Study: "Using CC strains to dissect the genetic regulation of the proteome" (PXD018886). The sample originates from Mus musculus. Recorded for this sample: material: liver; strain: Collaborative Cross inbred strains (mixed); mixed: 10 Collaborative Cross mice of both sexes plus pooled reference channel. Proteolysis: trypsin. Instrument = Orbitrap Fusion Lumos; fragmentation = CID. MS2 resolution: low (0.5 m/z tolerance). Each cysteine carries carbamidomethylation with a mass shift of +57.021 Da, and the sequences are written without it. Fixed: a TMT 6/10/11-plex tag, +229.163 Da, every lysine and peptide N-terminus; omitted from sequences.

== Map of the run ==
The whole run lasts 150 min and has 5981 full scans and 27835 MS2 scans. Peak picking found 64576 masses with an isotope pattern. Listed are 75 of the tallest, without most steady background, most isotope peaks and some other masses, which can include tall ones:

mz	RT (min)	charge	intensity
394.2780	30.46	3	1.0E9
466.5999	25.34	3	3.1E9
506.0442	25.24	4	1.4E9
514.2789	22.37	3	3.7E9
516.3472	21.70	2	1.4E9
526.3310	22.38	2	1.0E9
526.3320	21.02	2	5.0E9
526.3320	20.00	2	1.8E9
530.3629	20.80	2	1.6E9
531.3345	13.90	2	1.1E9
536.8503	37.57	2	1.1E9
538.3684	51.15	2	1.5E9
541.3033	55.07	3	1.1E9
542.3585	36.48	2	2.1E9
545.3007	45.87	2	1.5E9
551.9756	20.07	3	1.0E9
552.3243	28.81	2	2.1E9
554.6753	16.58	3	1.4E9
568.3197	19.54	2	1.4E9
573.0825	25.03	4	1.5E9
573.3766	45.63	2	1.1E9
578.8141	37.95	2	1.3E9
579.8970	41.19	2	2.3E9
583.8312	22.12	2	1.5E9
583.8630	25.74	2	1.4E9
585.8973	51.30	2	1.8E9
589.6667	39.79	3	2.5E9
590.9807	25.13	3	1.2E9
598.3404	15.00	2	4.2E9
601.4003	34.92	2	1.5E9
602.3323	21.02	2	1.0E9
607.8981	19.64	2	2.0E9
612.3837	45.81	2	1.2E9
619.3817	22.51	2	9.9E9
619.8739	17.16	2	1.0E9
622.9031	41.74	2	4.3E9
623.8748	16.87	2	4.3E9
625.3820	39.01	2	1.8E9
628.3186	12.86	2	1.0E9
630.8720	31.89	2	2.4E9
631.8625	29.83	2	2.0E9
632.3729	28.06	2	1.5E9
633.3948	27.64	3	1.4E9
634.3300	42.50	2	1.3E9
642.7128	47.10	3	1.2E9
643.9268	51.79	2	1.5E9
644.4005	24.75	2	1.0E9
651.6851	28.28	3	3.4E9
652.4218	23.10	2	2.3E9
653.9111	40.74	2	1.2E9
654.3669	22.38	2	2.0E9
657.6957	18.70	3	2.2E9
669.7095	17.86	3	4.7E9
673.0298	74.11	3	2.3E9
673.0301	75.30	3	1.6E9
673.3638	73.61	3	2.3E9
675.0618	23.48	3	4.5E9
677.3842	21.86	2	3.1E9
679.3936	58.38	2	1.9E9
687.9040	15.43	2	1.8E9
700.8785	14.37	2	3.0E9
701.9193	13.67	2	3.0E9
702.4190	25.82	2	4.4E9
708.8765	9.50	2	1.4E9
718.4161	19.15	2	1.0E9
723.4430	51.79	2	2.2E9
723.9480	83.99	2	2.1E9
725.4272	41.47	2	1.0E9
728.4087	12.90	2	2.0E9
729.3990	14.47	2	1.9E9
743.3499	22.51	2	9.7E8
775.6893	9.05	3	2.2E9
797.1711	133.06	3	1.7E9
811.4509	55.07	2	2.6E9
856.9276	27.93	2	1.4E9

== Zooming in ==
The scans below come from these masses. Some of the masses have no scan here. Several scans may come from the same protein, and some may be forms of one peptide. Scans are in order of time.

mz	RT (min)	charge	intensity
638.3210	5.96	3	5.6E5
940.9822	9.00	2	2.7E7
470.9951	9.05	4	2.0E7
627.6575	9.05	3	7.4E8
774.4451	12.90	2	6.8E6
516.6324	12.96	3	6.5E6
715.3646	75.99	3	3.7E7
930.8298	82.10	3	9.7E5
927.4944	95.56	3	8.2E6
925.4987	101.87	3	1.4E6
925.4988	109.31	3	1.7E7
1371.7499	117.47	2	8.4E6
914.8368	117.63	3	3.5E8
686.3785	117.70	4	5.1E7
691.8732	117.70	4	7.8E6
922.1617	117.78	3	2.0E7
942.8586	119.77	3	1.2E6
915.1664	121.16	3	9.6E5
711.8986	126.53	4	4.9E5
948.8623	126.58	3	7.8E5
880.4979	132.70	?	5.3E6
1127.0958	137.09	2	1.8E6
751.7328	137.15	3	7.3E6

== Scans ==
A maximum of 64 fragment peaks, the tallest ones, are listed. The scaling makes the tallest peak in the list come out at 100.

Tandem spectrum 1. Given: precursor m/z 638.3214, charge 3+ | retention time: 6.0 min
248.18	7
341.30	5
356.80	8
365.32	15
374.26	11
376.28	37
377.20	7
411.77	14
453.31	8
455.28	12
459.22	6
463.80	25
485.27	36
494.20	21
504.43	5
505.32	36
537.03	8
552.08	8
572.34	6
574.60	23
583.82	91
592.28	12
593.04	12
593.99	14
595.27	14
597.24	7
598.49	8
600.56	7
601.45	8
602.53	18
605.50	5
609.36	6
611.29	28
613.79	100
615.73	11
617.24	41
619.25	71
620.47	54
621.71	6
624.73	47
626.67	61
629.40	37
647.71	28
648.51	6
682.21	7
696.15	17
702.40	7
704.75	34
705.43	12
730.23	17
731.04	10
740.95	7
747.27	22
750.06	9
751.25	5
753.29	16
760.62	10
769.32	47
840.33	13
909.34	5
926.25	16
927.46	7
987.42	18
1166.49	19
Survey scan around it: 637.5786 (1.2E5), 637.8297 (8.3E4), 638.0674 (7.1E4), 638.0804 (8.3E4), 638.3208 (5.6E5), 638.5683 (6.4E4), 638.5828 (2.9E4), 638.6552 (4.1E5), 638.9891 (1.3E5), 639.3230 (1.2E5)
Assignment: HIDSASM[Dioxidation]YQNEK 90%
From: Estradiol 17 beta-dehydrogenase 5 (Akr1c6, P70694)
Annotation:
- y(4)++, 374.26
- y(1), 376.28
- b(6)-H2O++, 411.77
- y(2), 505.32
- b(8)++, 583.82
- b(3), 595.27
- y(3), 619.25
- b(9)++, 647.71
- b(4), 682.21
- b(10)++, 704.75
- y(4), 747.27
- b(5), 753.29
- b(11)++, 769.32
- b(6), 840.33
- b(8), 1166.49

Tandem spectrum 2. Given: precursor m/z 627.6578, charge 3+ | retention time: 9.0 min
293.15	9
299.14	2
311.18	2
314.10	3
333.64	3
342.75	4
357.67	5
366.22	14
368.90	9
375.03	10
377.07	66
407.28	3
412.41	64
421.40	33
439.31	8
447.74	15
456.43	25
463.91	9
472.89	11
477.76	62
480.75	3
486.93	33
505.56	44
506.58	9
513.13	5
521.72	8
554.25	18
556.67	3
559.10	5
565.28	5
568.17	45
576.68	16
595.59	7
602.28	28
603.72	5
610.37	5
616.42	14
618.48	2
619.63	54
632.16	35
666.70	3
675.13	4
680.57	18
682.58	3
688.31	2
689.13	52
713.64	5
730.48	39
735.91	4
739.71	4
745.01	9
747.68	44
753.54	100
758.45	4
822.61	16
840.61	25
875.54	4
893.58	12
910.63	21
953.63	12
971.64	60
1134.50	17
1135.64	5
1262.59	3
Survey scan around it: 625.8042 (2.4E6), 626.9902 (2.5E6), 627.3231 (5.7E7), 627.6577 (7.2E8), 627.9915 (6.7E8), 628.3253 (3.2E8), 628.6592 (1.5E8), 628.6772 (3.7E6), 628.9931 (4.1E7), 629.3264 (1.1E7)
Against scan 1, this peptide measures about 31.99 Da lighter. The peaks in common include that scan's b(3), b(4), b(6), y(2), y(3) and y(4). Shifted by that mass, divided by the ion's charge: scan 1's b(8) to 1134.50, b(8)++ to 568.17, b(9)++ to 632.16, b(10)++ to 689.13.
Assignment: HIDSASMYQNEK 99%
From: Estradiol 17 beta-dehydrogenase 5 (Akr1c6, P70694)
Annotation:
- y(2), 505.56
- y(2) isotope, 506.58
- y(6)++, 521.72
- b(8)-H2O++, 559.10
- y(7)++, 565.28
- b(8)++, 568.17
- b(3), 595.59
- y(3), 619.63
- b(9)++, 632.16
- b(4), 682.58
- b(10)++, 689.13
- y(4), 747.68
- b(5) or b(11)++, 753.54
- b(6)-H2O, 822.61
- b(6), 840.61
- y(5)-NH3, 893.58
- y(5), 910.63
- b(7)-H2O, 953.63
- b(7), 971.64
- b(8), 1134.50
- b(8) isotope, 1135.64
- b(9), 1262.59

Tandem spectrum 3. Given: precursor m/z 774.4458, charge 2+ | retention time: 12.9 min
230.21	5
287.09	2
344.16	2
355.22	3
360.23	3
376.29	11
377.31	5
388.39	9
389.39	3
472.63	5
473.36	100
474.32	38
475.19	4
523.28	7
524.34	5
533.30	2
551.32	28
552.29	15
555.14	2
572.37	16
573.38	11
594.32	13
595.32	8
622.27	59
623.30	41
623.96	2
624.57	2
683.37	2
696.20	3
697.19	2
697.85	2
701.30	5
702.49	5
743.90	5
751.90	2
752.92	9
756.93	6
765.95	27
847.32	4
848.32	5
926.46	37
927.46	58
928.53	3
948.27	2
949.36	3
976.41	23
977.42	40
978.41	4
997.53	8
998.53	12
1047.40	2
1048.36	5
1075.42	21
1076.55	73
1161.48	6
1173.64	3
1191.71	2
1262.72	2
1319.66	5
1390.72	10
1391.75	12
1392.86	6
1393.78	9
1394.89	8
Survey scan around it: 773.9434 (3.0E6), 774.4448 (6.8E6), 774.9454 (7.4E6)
Assignment: GTYAPQEVPK 99%
From: Estradiol 17 beta-dehydrogenase 5 (Akr1c6, P70694)
Annotation:
- b(1), 287.09
- a(2), 360.23
- y(1), 376.29
- b(2), 388.39
- b(2) isotope, 389.39
- y(2), 473.36
- y(2) isotope, 474.32
- a(3), 523.28
- b(3)-H2O, 533.30
- b(3), 551.32
- y(3), 572.37
- a(4), 594.32
- b(4), 622.27
- y(4)-H2O, 683.37
- b(6), 847.32
- y(6), 926.46
- b(7), 976.41
- y(7), 997.53
- b(8), 1075.42

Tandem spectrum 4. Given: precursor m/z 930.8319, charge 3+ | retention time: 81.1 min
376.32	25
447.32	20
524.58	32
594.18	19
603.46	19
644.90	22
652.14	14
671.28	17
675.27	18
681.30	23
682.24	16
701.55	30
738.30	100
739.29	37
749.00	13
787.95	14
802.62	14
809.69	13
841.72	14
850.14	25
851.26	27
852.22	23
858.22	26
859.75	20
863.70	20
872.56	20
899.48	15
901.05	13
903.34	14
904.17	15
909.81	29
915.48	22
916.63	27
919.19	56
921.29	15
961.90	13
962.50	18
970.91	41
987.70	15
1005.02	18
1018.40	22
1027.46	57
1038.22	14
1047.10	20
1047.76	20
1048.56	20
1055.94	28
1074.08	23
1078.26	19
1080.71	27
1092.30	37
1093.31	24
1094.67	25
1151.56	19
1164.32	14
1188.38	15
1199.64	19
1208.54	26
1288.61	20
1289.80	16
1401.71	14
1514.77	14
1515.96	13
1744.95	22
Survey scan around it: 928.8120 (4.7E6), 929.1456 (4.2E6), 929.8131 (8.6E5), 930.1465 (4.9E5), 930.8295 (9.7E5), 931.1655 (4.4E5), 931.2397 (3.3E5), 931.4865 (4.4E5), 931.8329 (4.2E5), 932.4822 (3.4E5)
Assignment: QW[Dioxidation]VDQSSPVLLDNPVLGSM[Oxidation]AK 85%; alternatively another sequence or form 15%
From: Estradiol 17 beta-dehydrogenase 5 (Akr1c6, P70694)
Annotation:
- y(1), 376.32
- y(2), 447.32
- y(8)++, 524.58
- y(3), 594.18
- b(3), 675.27
- y(4), 681.30
- b(10)++, 701.55
- y(5), 738.30
- y(5) isotope, 739.29
- b(11)-H2O++, 749.00
- y(14)++, 850.14
- y(6), 851.26
- b(13)++, 872.56
- b(14)++, 921.29
- b(15)++, 970.91
- b(16)++, 1027.46
- y(8), 1047.76
- b(17)++, 1055.94
- b(7), 1092.30
- b(7) isotope, 1093.31
- b(9), 1288.61
- b(9) isotope, 1289.80
- b(10), 1401.71
- b(11), 1514.77
- b(11) isotope, 1515.96

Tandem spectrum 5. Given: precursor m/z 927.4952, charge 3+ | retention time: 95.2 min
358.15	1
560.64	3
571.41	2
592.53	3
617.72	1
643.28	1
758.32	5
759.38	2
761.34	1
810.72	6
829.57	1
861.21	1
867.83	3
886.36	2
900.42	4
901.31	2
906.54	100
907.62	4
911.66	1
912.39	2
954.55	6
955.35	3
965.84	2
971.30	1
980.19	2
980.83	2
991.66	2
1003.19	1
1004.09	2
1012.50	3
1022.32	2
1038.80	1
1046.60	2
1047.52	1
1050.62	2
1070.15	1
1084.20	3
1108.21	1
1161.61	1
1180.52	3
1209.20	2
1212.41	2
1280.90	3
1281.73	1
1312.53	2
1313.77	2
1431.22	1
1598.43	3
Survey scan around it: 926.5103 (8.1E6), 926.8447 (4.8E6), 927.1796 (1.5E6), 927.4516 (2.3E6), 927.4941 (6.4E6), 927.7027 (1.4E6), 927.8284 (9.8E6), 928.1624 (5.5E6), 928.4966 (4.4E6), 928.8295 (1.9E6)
Assignment: QWVDQSSPVLLDNPVLGSM[Oxidation]AK and a sodium ion in place of a proton (+21.982 Da), position not fixed by the fragments 40%; alternatively another sequence or form 60%
From: Estradiol 17 beta-dehydrogenase 5 (Akr1c6, P70694), if the peptide is right
Annotation:
- b(4), 758.32
- b(4) isotope, 759.38
- b(12)++, 810.72
- b(14)-H2O++, 906.54
- b(16)++, 1022.32
- y(20)++, 1212.41

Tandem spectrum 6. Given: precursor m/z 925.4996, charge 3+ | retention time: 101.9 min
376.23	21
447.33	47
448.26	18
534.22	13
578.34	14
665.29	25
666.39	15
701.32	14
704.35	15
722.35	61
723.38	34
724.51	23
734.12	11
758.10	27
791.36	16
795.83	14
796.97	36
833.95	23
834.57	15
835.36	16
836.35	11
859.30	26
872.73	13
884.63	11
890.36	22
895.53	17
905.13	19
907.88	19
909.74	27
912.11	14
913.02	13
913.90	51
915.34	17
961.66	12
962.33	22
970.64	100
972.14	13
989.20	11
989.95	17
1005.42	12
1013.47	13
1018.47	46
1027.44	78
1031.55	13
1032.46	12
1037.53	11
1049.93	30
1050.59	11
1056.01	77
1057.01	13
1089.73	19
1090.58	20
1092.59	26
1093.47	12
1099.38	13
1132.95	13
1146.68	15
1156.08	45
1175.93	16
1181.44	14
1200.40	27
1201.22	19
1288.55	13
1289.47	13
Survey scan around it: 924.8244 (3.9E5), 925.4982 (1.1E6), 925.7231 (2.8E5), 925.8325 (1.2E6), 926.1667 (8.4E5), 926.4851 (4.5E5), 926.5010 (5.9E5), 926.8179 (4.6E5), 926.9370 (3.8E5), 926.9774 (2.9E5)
Relative to scan 4, this peptide measures about 16.00 Da lighter. Shared peaks include scan 4's b(9), b(10)++, b(13)++, b(15)++, b(16)++, b(17)++, y(1) and y(2). Moved by the same mass: that scan's y(3) to 578.34, y(4) to 665.29, y(5) to 722.35, y(6) to 835.36, y(8) to 1031.55.
Assignment: QW[Dioxidation]VDQSSPVLLDNPVLGSMAK 85%; alternatively another sequence or form 15%
From: Estradiol 17 beta-dehydrogenase 5 (Akr1c6, P70694)
Annotation:
- y(1), 376.23
- y(2), 447.33
- y(2) isotope, 448.26
- y(3), 578.34
- y(4), 665.29
- b(10)++, 701.32
- y(5)-H2O, 704.35
- y(5), 722.35
- y(5) isotope, 723.38
- b(11)++, 758.10
- y(6), 835.36
- b(13)++, 872.73
- b(14)-H2O++, 912.11
- b(15)-H2O++, 961.66
- b(15)++, 970.64
- b(6), 1005.42
- b(16)++, 1027.44
- y(8), 1031.55
- y(18)++, 1050.59
- b(17)++, 1056.01
- b(7), 1092.59
- b(7) isotope, 1093.47
- b(9), 1288.55
- b(9) isotope, 1289.47

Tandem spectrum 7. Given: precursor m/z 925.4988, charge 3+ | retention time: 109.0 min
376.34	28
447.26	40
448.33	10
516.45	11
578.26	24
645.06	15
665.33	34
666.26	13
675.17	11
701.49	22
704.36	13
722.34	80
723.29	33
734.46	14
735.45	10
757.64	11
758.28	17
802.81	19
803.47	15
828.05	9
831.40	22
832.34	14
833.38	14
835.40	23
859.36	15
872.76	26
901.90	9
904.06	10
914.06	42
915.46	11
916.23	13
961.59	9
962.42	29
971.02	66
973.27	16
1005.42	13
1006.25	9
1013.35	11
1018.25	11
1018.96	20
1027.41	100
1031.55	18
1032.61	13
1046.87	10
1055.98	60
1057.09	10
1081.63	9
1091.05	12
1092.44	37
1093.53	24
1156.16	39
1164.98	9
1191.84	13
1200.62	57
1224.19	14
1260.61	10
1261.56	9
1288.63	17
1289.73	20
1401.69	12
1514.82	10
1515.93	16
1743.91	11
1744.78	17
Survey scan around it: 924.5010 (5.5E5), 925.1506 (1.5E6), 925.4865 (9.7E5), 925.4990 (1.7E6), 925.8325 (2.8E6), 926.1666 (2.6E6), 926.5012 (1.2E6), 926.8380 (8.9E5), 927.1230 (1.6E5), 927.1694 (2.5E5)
The same precursor as scan 6, but 7 min later. Recurring here: that scan's b(17)++, y(1), y(2), y(3), y(4), y(5), y(6) and y(8).
Assignment: QW[Dioxidation]VDQSSPVLLDNPVLGSMAK 80%; alternatively another sequence or form 20%
From: Estradiol 17 beta-dehydrogenase 5 (Akr1c6, P70694), if the peptide is right
Annotation:
- y(1), 376.34
- y(2), 447.26
- y(2) isotope, 448.33
- y(8)++, 516.45
- y(3), 578.26
- y(4), 665.33
- y(4) isotope, 666.26
- b(3), 675.17
- b(10)++, 701.49
- y(5)-H2O, 704.36
- y(5), 722.34
- y(5) isotope, 723.29
- y(6), 835.40
- b(15)-H2O++, 961.59
- b(6), 1005.42
- b(6) isotope, 1006.25
- b(16)++, 1027.41
- y(8), 1031.55
- y(8) isotope, 1032.61
- b(17)++, 1055.98
- b(7), 1092.44
- b(7) isotope, 1093.53
- y(10), 1260.61
- y(10) isotope, 1261.56
- b(9), 1288.63
- b(10), 1401.69
- b(11), 1514.82
- b(13), 1743.91

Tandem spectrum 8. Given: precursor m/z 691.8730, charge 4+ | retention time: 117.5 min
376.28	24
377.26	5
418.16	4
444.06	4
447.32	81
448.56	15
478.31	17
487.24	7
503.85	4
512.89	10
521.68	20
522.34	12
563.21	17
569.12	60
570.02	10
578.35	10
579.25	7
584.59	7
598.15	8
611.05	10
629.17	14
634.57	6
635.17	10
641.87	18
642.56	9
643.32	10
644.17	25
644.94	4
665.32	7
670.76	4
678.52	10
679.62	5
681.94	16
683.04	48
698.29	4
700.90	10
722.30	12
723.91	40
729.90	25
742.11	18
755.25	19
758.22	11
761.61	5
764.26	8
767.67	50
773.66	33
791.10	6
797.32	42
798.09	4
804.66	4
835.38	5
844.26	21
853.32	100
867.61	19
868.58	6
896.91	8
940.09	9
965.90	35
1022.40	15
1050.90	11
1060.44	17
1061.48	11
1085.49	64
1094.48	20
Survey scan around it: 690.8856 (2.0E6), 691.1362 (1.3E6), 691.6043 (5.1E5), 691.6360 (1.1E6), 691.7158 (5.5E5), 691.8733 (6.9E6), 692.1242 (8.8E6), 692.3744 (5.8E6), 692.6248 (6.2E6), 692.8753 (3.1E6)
Assignment: no confident match

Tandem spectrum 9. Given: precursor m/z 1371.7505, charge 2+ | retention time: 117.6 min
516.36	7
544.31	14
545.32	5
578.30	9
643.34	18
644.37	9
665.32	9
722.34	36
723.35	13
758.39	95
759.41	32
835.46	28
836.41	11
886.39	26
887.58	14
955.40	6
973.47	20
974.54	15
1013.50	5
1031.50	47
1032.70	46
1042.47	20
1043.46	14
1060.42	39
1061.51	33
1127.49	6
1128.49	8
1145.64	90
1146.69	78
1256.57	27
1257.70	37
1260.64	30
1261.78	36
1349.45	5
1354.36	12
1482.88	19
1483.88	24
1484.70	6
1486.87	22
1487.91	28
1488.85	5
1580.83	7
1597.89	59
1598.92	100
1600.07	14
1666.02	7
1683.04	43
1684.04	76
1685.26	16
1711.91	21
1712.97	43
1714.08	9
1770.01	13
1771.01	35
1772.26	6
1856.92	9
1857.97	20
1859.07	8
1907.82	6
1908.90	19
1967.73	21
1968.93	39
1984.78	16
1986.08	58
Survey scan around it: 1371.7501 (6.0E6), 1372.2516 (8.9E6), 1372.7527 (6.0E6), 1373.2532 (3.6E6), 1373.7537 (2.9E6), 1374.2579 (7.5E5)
Relative to scan 6, this peptide measures about 31.99 Da lighter. The peaks in common include that scan's y(3), y(4), y(5), y(6) and y(8). Moved by the same mass: that scan's b(6) to 973.47, b(7) to 1060.42, b(9) to 1256.57.
Assignment: QWVDQSSPVLLDNPVLGSMAK 99%
From: Estradiol 17 beta-dehydrogenase 5 (Akr1c6, P70694)
Annotation:
- a(2), 516.36
- b(2), 544.31
- b(2) isotope, 545.32
- y(3), 578.30
- b(3), 643.34
- b(3) isotope, 644.37
- y(4), 665.32
- y(5), 722.34
- y(5) isotope, 723.35
- b(4), 758.39
- b(4) isotope, 759.41
- y(6), 835.46
- y(6) isotope, 836.41
- b(5), 886.39
- b(5) isotope, 887.58
- b(6)-H2O, 955.40
- b(6), 973.47
- b(6) isotope, 974.54
- y(8)-H2O, 1013.50
- y(8), 1031.50
- b(7)-H2O, 1042.47
- b(7), 1060.42
- b(7) isotope, 1061.51
- y(9)-H2O, 1127.49
- y(9), 1145.64
- y(9) isotope, 1146.69
- b(9), 1256.57
- y(10), 1260.64
- b(11), 1482.88
- y(12), 1486.87
- b(12)-NH3, 1580.83
- b(12), 1597.89
- y(14)-NH3, 1666.02
- y(14), 1683.04
- b(13), 1711.91
- y(15), 1770.01
- y(16), 1856.92
- b(15), 1907.82

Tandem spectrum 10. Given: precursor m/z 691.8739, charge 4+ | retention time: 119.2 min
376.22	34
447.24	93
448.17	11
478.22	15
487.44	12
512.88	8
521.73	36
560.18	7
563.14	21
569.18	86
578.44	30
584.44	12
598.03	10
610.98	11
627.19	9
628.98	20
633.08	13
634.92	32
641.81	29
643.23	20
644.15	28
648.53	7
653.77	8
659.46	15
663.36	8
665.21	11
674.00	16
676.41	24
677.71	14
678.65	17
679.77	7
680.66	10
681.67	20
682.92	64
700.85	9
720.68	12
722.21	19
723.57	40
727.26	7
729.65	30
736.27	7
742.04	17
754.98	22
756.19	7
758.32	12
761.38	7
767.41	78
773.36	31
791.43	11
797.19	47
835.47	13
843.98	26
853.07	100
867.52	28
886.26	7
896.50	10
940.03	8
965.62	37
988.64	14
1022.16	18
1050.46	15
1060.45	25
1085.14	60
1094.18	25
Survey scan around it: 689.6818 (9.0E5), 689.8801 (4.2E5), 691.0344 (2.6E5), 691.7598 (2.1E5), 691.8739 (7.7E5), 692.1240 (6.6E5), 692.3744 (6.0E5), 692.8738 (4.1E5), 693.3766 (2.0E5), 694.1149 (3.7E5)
Relative to scan 9, this peptide measures about 21.98 Da heavier. The peaks in common include scan 9's b(3), b(4), b(5), b(7), y(3), y(4), y(5) and y(6).
Assignment: QWVDQSSPVLLDNPVLGSMAK and a sodium ion in place of a proton (+21.982 Da), position not fixed by the fragments 90%
From: Estradiol 17 beta-dehydrogenase 5 (Akr1c6, P70694)
Annotation:
- y(1), 376.22
- y(2), 447.24
- y(2) isotope, 448.17
- y(3)-H2O, 560.18
- y(3), 578.44
- y(10)++, 641.81
- b(3), 643.23
- y(4), 665.21
- b(10)-H2O++, 676.41
- y(5), 722.21
- b(11)++, 742.04
- y(12)++, 754.98
- b(4), 758.32
- y(6), 835.47
- y(14)++, 853.07
- b(13)++, 867.52
- b(5), 886.26
- y(15)++, 896.50
- y(16)++, 940.03
- b(15)++, 965.62
- b(16)++, 1022.16
- b(17)++, 1050.46
- b(7), 1060.45
- b(18)-H2O++, 1085.14
- b(18)++, 1094.18

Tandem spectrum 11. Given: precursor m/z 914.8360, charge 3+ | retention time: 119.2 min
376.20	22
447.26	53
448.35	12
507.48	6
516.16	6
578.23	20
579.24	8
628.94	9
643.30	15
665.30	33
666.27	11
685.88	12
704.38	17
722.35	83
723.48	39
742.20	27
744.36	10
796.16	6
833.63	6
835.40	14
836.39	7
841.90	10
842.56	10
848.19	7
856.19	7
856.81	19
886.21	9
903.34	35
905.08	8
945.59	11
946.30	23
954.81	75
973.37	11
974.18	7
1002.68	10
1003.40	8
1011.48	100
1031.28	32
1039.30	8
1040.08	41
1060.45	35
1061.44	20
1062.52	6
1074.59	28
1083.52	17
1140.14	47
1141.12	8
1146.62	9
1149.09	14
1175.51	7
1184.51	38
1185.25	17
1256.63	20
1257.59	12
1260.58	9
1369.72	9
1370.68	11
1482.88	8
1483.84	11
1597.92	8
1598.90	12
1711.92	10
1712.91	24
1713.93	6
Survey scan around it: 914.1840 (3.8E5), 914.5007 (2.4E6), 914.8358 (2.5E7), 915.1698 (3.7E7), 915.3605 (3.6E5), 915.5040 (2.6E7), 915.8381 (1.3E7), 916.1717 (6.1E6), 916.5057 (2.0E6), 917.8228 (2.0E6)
The same neutral mass as scan 9, in a different charge state, but 2 min later. Recurring here: scan 9's b(11), b(12), b(13), y(3), y(4), y(5), y(6) and y(10).
Assignment: QWVDQSSPVLLDNPVLGSMAK 99%
From: Estradiol 17 beta-dehydrogenase 5 (Akr1c6, P70694)
Annotation:
- y(1), 376.20
- y(2), 447.26
- y(2) isotope, 448.35
- y(3), 578.23
- y(3) isotope, 579.24
- b(9)++, 628.94
- b(3), 643.30
- y(4), 665.30
- y(4) isotope, 666.27
- y(5)-H2O, 704.38
- y(5), 722.35
- y(5) isotope, 723.48
- b(11)++, 742.20
- y(12)++, 744.36
- y(6), 835.40
- y(6) isotope, 836.39
- y(14)++, 841.90
- b(13)++, 856.81
- b(14)++, 905.08
- b(15)-H2O++, 945.59
- b(15)++, 954.81
- b(6), 973.37
- b(6) isotope, 974.18
- b(16)++, 1011.48
- b(17)++, 1039.30
- b(7), 1060.45
- b(7) isotope, 1061.44
- b(18)++, 1083.52
- b(19)++, 1149.09
- b(20)++, 1184.51
- b(9), 1256.63
- b(9) isotope, 1257.59
- y(10), 1260.58
- b(10), 1369.72
- b(11), 1482.88
- b(12), 1597.92
- b(13), 1711.92

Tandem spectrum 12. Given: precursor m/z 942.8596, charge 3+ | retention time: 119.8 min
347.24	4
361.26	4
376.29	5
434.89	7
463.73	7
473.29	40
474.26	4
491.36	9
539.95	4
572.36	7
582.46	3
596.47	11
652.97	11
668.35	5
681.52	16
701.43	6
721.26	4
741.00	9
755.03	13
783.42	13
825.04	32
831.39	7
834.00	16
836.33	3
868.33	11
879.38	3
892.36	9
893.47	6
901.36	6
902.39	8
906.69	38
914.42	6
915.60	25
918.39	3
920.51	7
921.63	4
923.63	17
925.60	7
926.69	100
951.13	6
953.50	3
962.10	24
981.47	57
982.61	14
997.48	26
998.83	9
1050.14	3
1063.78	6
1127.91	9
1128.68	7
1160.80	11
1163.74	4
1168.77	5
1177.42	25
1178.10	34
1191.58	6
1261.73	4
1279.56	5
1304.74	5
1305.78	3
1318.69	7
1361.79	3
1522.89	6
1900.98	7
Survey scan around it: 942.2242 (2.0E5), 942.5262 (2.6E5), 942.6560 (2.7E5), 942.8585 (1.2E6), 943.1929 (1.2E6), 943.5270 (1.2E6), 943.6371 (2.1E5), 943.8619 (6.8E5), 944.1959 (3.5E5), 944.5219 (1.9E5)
Relative to scan 3, the neutral mass is about 1278.68 Da heavier. The peaks in common include that scan's y(1), y(2), y(3), y(6) and y(7). Moved by the same mass: that scan's b(4) to 1900.98 (b(16) here).
Assignment: LS[Dehydrated]DGHFIPILGFGTYAPQEVPK 60%; alternatively LSD[Dehydrated]GHFIPILGFGTYAPQEVPK 25%; alternatively another sequence or form 15%
Too few site-determining ions to place the modification firmly.
From: Estradiol 17 beta-dehydrogenase 5 (Akr1c6, P70694)
Annotation, assuming the first:
- b(5)++, 361.26
- y(1), 376.29
- b(6)++, 434.89
- y(6)++, 463.73
- y(2), 473.29
- y(2) isotope, 474.26
- b(7)++, 491.36
- b(8)++, 539.95
- y(3), 572.36
- b(9)++, 596.47
- b(10)++, 652.97
- b(11)++, 681.52
- y(4), 701.43
- b(5), 721.26
- b(12)++, 755.03
- b(13)++, 783.42
- b(14)-H2O++, 825.04
- b(14)++, 834.00
- b(6), 868.33
- b(15)-H2O++, 906.69
- b(15)++, 915.60
- y(15)++, 923.63
- y(6), 926.69
- b(16)++, 951.13
- a(7), 953.50
- b(7), 981.47
- b(7) isotope, 982.61
- y(7), 997.48
- b(18)++, 1063.78
- b(19)++, 1127.91
- y(8), 1160.80
- b(20)-H2O++, 1168.77
- b(20)++, 1178.10
- b(9), 1191.58
- y(9), 1261.73
- b(10), 1304.74
- b(10) isotope, 1305.78
- y(10), 1318.69
- b(11), 1361.79
- y(12), 1522.89
- b(16), 1900.98

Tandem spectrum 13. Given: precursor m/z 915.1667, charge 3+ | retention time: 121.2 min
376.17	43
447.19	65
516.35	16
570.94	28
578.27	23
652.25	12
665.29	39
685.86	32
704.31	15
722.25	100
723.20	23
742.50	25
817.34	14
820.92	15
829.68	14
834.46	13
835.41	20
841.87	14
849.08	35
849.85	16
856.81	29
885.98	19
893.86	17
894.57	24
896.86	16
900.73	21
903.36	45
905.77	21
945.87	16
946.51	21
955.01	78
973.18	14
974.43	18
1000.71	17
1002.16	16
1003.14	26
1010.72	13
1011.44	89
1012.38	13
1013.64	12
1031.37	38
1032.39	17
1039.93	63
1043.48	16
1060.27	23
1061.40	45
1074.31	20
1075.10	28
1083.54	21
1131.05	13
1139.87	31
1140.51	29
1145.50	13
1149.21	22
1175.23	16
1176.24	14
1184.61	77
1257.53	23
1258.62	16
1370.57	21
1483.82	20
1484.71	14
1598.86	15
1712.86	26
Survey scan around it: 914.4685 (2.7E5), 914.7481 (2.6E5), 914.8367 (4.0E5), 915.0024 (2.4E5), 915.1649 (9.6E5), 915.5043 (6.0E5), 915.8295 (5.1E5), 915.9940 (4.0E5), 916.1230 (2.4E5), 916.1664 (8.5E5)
Relative to scan 9, this peptide measures about 0.99 Da heavier. The peaks in common include that scan's y(3), y(4), y(5), y(6), y(8) and y(9).
Assignment: Q[Deamidated]WVDQSSPVLLDNPVLGSMAK 80%; alternatively QWVDQ[Deamidated]SSPVLLDNPVLGSMAK 15%
Too few site-determining ions to place the modification firmly.
From: Estradiol 17 beta-dehydrogenase 5 (Akr1c6, P70694)
Annotation, assuming the first:
- y(1), 376.17
- y(2), 447.19
- y(8)++, 516.35
- y(3), 578.27
- y(4), 665.29
- b(10)++, 685.86
- y(5)-H2O, 704.31
- y(5), 722.25
- y(5) isotope, 723.20
- b(11)++, 742.50
- y(6)-H2O, 817.34
- y(6), 835.41
- y(14)++, 841.87
- b(13)++, 856.81
- y(15)++, 885.98
- b(15)-H2O++, 945.87
- b(15)++, 955.01
- b(6), 974.43
- b(16)++, 1011.44
- y(8), 1031.37
- y(8) isotope, 1032.39
- b(17)++, 1039.93
- b(7)-H2O, 1043.48
- b(7), 1061.40
- b(18)++, 1083.54
- b(19)-H2O++, 1139.87
- y(9), 1145.50
- b(19)++, 1149.21
- b(20)++, 1184.61
- b(9), 1257.53
- b(9) isotope, 1258.62
- b(10), 1370.57
- b(11), 1483.82
- b(11) isotope, 1484.71
- b(12), 1598.86
- b(13), 1712.86

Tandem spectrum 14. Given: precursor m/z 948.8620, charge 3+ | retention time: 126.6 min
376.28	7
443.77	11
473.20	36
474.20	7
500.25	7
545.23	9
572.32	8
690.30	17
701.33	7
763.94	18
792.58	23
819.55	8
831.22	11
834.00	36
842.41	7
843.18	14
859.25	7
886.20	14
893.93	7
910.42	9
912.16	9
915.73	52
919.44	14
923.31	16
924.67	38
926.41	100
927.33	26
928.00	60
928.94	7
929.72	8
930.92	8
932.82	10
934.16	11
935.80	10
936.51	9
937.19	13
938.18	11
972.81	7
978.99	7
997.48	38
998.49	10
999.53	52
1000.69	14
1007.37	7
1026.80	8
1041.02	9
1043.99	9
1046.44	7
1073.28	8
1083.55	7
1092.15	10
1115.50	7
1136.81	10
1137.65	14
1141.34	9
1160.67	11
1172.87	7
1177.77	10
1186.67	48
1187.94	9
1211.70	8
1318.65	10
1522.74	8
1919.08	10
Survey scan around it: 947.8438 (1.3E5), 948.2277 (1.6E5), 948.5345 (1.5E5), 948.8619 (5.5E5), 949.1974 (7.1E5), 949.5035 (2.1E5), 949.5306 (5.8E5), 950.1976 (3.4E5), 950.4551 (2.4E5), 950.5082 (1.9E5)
Compared with scan 3, this peptide measures about 1296.69 Da heavier. Recurring here: scan 3's y(1), y(2), y(3), y(6) and y(7). Moved by the same mass: that scan's b(4) to 1919.08 (b(16) here).
Assignment: LSDGHFIPILGFGTYAPQEVPK 99%
From: Estradiol 17 beta-dehydrogenase 5 (Akr1c6, P70694)
Annotation:
- y(1), 376.28
- b(6)++, 443.77
- y(2), 473.20
- y(2) isotope, 474.20
- b(7)++, 500.25
- b(3), 545.23
- y(3), 572.32
- b(11)++, 690.30
- y(4), 701.33
- b(12)++, 763.94
- b(13)++, 792.58
- b(14)-H2O++, 834.00
- b(14)++, 843.18
- b(6), 886.20
- b(15)-H2O++, 915.73
- y(15)++, 923.31
- b(15)++, 924.67
- y(6), 926.41
- y(6) isotope, 927.33
- y(7), 997.48
- y(7) isotope, 998.49
- b(7), 999.53
- b(7) isotope, 1000.69
- b(19)++, 1136.81
- y(8), 1160.67
- b(20)-H2O++, 1177.77
- b(20)++, 1186.67
- y(10), 1318.65
- y(12), 1522.74
- b(16), 1919.08

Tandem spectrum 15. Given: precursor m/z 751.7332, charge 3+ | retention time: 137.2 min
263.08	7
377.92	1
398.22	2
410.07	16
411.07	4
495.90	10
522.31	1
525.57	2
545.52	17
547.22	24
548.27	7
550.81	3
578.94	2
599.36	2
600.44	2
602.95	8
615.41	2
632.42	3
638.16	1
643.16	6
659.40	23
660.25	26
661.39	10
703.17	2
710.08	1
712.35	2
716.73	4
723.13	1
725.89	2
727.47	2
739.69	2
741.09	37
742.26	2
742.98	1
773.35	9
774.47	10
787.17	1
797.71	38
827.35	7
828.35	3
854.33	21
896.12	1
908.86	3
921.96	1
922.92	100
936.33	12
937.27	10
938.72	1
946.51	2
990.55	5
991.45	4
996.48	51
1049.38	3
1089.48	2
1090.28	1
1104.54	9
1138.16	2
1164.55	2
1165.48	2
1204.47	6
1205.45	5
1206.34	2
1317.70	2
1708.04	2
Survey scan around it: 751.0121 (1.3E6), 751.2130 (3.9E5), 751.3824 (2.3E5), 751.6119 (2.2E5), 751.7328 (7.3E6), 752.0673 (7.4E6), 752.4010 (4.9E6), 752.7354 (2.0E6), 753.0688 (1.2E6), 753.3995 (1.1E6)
Assignment: QLQLDYVDLYLIHFPM[Oxidation] 99%
From: Estradiol 17 beta-dehydrogenase 5 (Akr1c6, P70694)
Annotation:
- y(2), 263.08
- y(3), 410.07
- y(3) isotope, 411.07
- b(6)++, 495.90
- b(7)++, 545.52
- y(4), 547.22
- y(4) isotope, 548.27
- b(3), 599.36
- b(8)++, 602.95
- y(10)++, 632.42
- b(9)++, 659.40
- y(5), 660.25
- y(5) isotope, 661.39
- b(4), 712.35
- b(10)++, 741.09
- y(6), 773.35
- b(11)++, 797.71
- b(5), 827.35
- b(5) isotope, 828.35
- b(12)++, 854.33
- b(13)++, 922.92
- y(7), 936.33
- b(6), 990.55
- b(14)++, 996.48
- y(8), 1049.38
- y(9), 1164.55
- b(8), 1204.47
- b(8) isotope, 1205.45
- b(9), 1317.70

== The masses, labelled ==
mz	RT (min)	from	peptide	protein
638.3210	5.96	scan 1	HIDSASM[Dioxidation]YQNEK	Akr1c6
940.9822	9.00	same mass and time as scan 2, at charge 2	HIDSASMYQNEK	Akr1c6
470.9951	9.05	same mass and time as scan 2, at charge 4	HIDSASMYQNEK	Akr1c6
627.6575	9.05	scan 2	HIDSASMYQNEK	Akr1c6
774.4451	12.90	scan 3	GTYAPQEVPK	Akr1c6
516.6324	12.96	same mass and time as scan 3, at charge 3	GTYAPQEVPK	Akr1c6
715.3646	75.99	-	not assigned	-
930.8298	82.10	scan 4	QW[Dioxidation]VDQSSPVLLDNPVLGSM[Oxidation]AK	Akr1c6
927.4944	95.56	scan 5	QWVDQSSPVLLDNPVLGSM[Oxidation]AK, carrying a sodium ion in place of a proton (+21.982 Da) at an undetermined site (only a guess)	Akr1c6, if the peptide is right
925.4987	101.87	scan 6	QW[Dioxidation]VDQSSPVLLDNPVLGSMAK	Akr1c6
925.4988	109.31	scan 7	QW[Dioxidation]VDQSSPVLLDNPVLGSMAK (uncertain)	Akr1c6, if the peptide is right
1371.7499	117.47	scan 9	QWVDQSSPVLLDNPVLGSMAK	Akr1c6
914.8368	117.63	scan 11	QWVDQSSPVLLDNPVLGSMAK	Akr1c6
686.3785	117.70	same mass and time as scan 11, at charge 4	QWVDQSSPVLLDNPVLGSMAK	Akr1c6
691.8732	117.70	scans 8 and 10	QWVDQSSPVLLDNPVLGSMAK plus a sodium ion in place of a proton (+21.982 Da), site not determined	Akr1c6
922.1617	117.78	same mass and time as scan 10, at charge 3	QWVDQSSPVLLDNPVLGSMAK plus a sodium ion in place of a proton (+21.982 Da), site not determined	Akr1c6
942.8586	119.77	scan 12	LS[Dehydrated]DGHFIPILGFGTYAPQEVPK (site uncertain)	Akr1c6
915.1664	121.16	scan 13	Q[Deamidated]WVDQSSPVLLDNPVLGSMAK (site uncertain)	Akr1c6
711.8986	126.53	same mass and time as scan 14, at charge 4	LSDGHFIPILGFGTYAPQEVPK	Akr1c6
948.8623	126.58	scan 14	LSDGHFIPILGFGTYAPQEVPK	Akr1c6
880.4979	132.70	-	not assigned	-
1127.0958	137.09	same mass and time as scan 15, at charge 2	QLQLDYVDLYLIHFPM[Oxidation]	Akr1c6
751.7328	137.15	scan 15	QLQLDYVDLYLIHFPM[Oxidation]	Akr1c6

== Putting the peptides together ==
- Scans 1, 2, 3, 4, 6, 9, 10, 11, 12, 13, 14 and 15: 5 peptides of Estradiol 17 beta-dehydrogenase 5 (Akr1c6, P70694). These scans cover residues 10-31, 48-59, 105-120 and 226-246 of its 323 residues. Scans 5 and 7 may belong here too.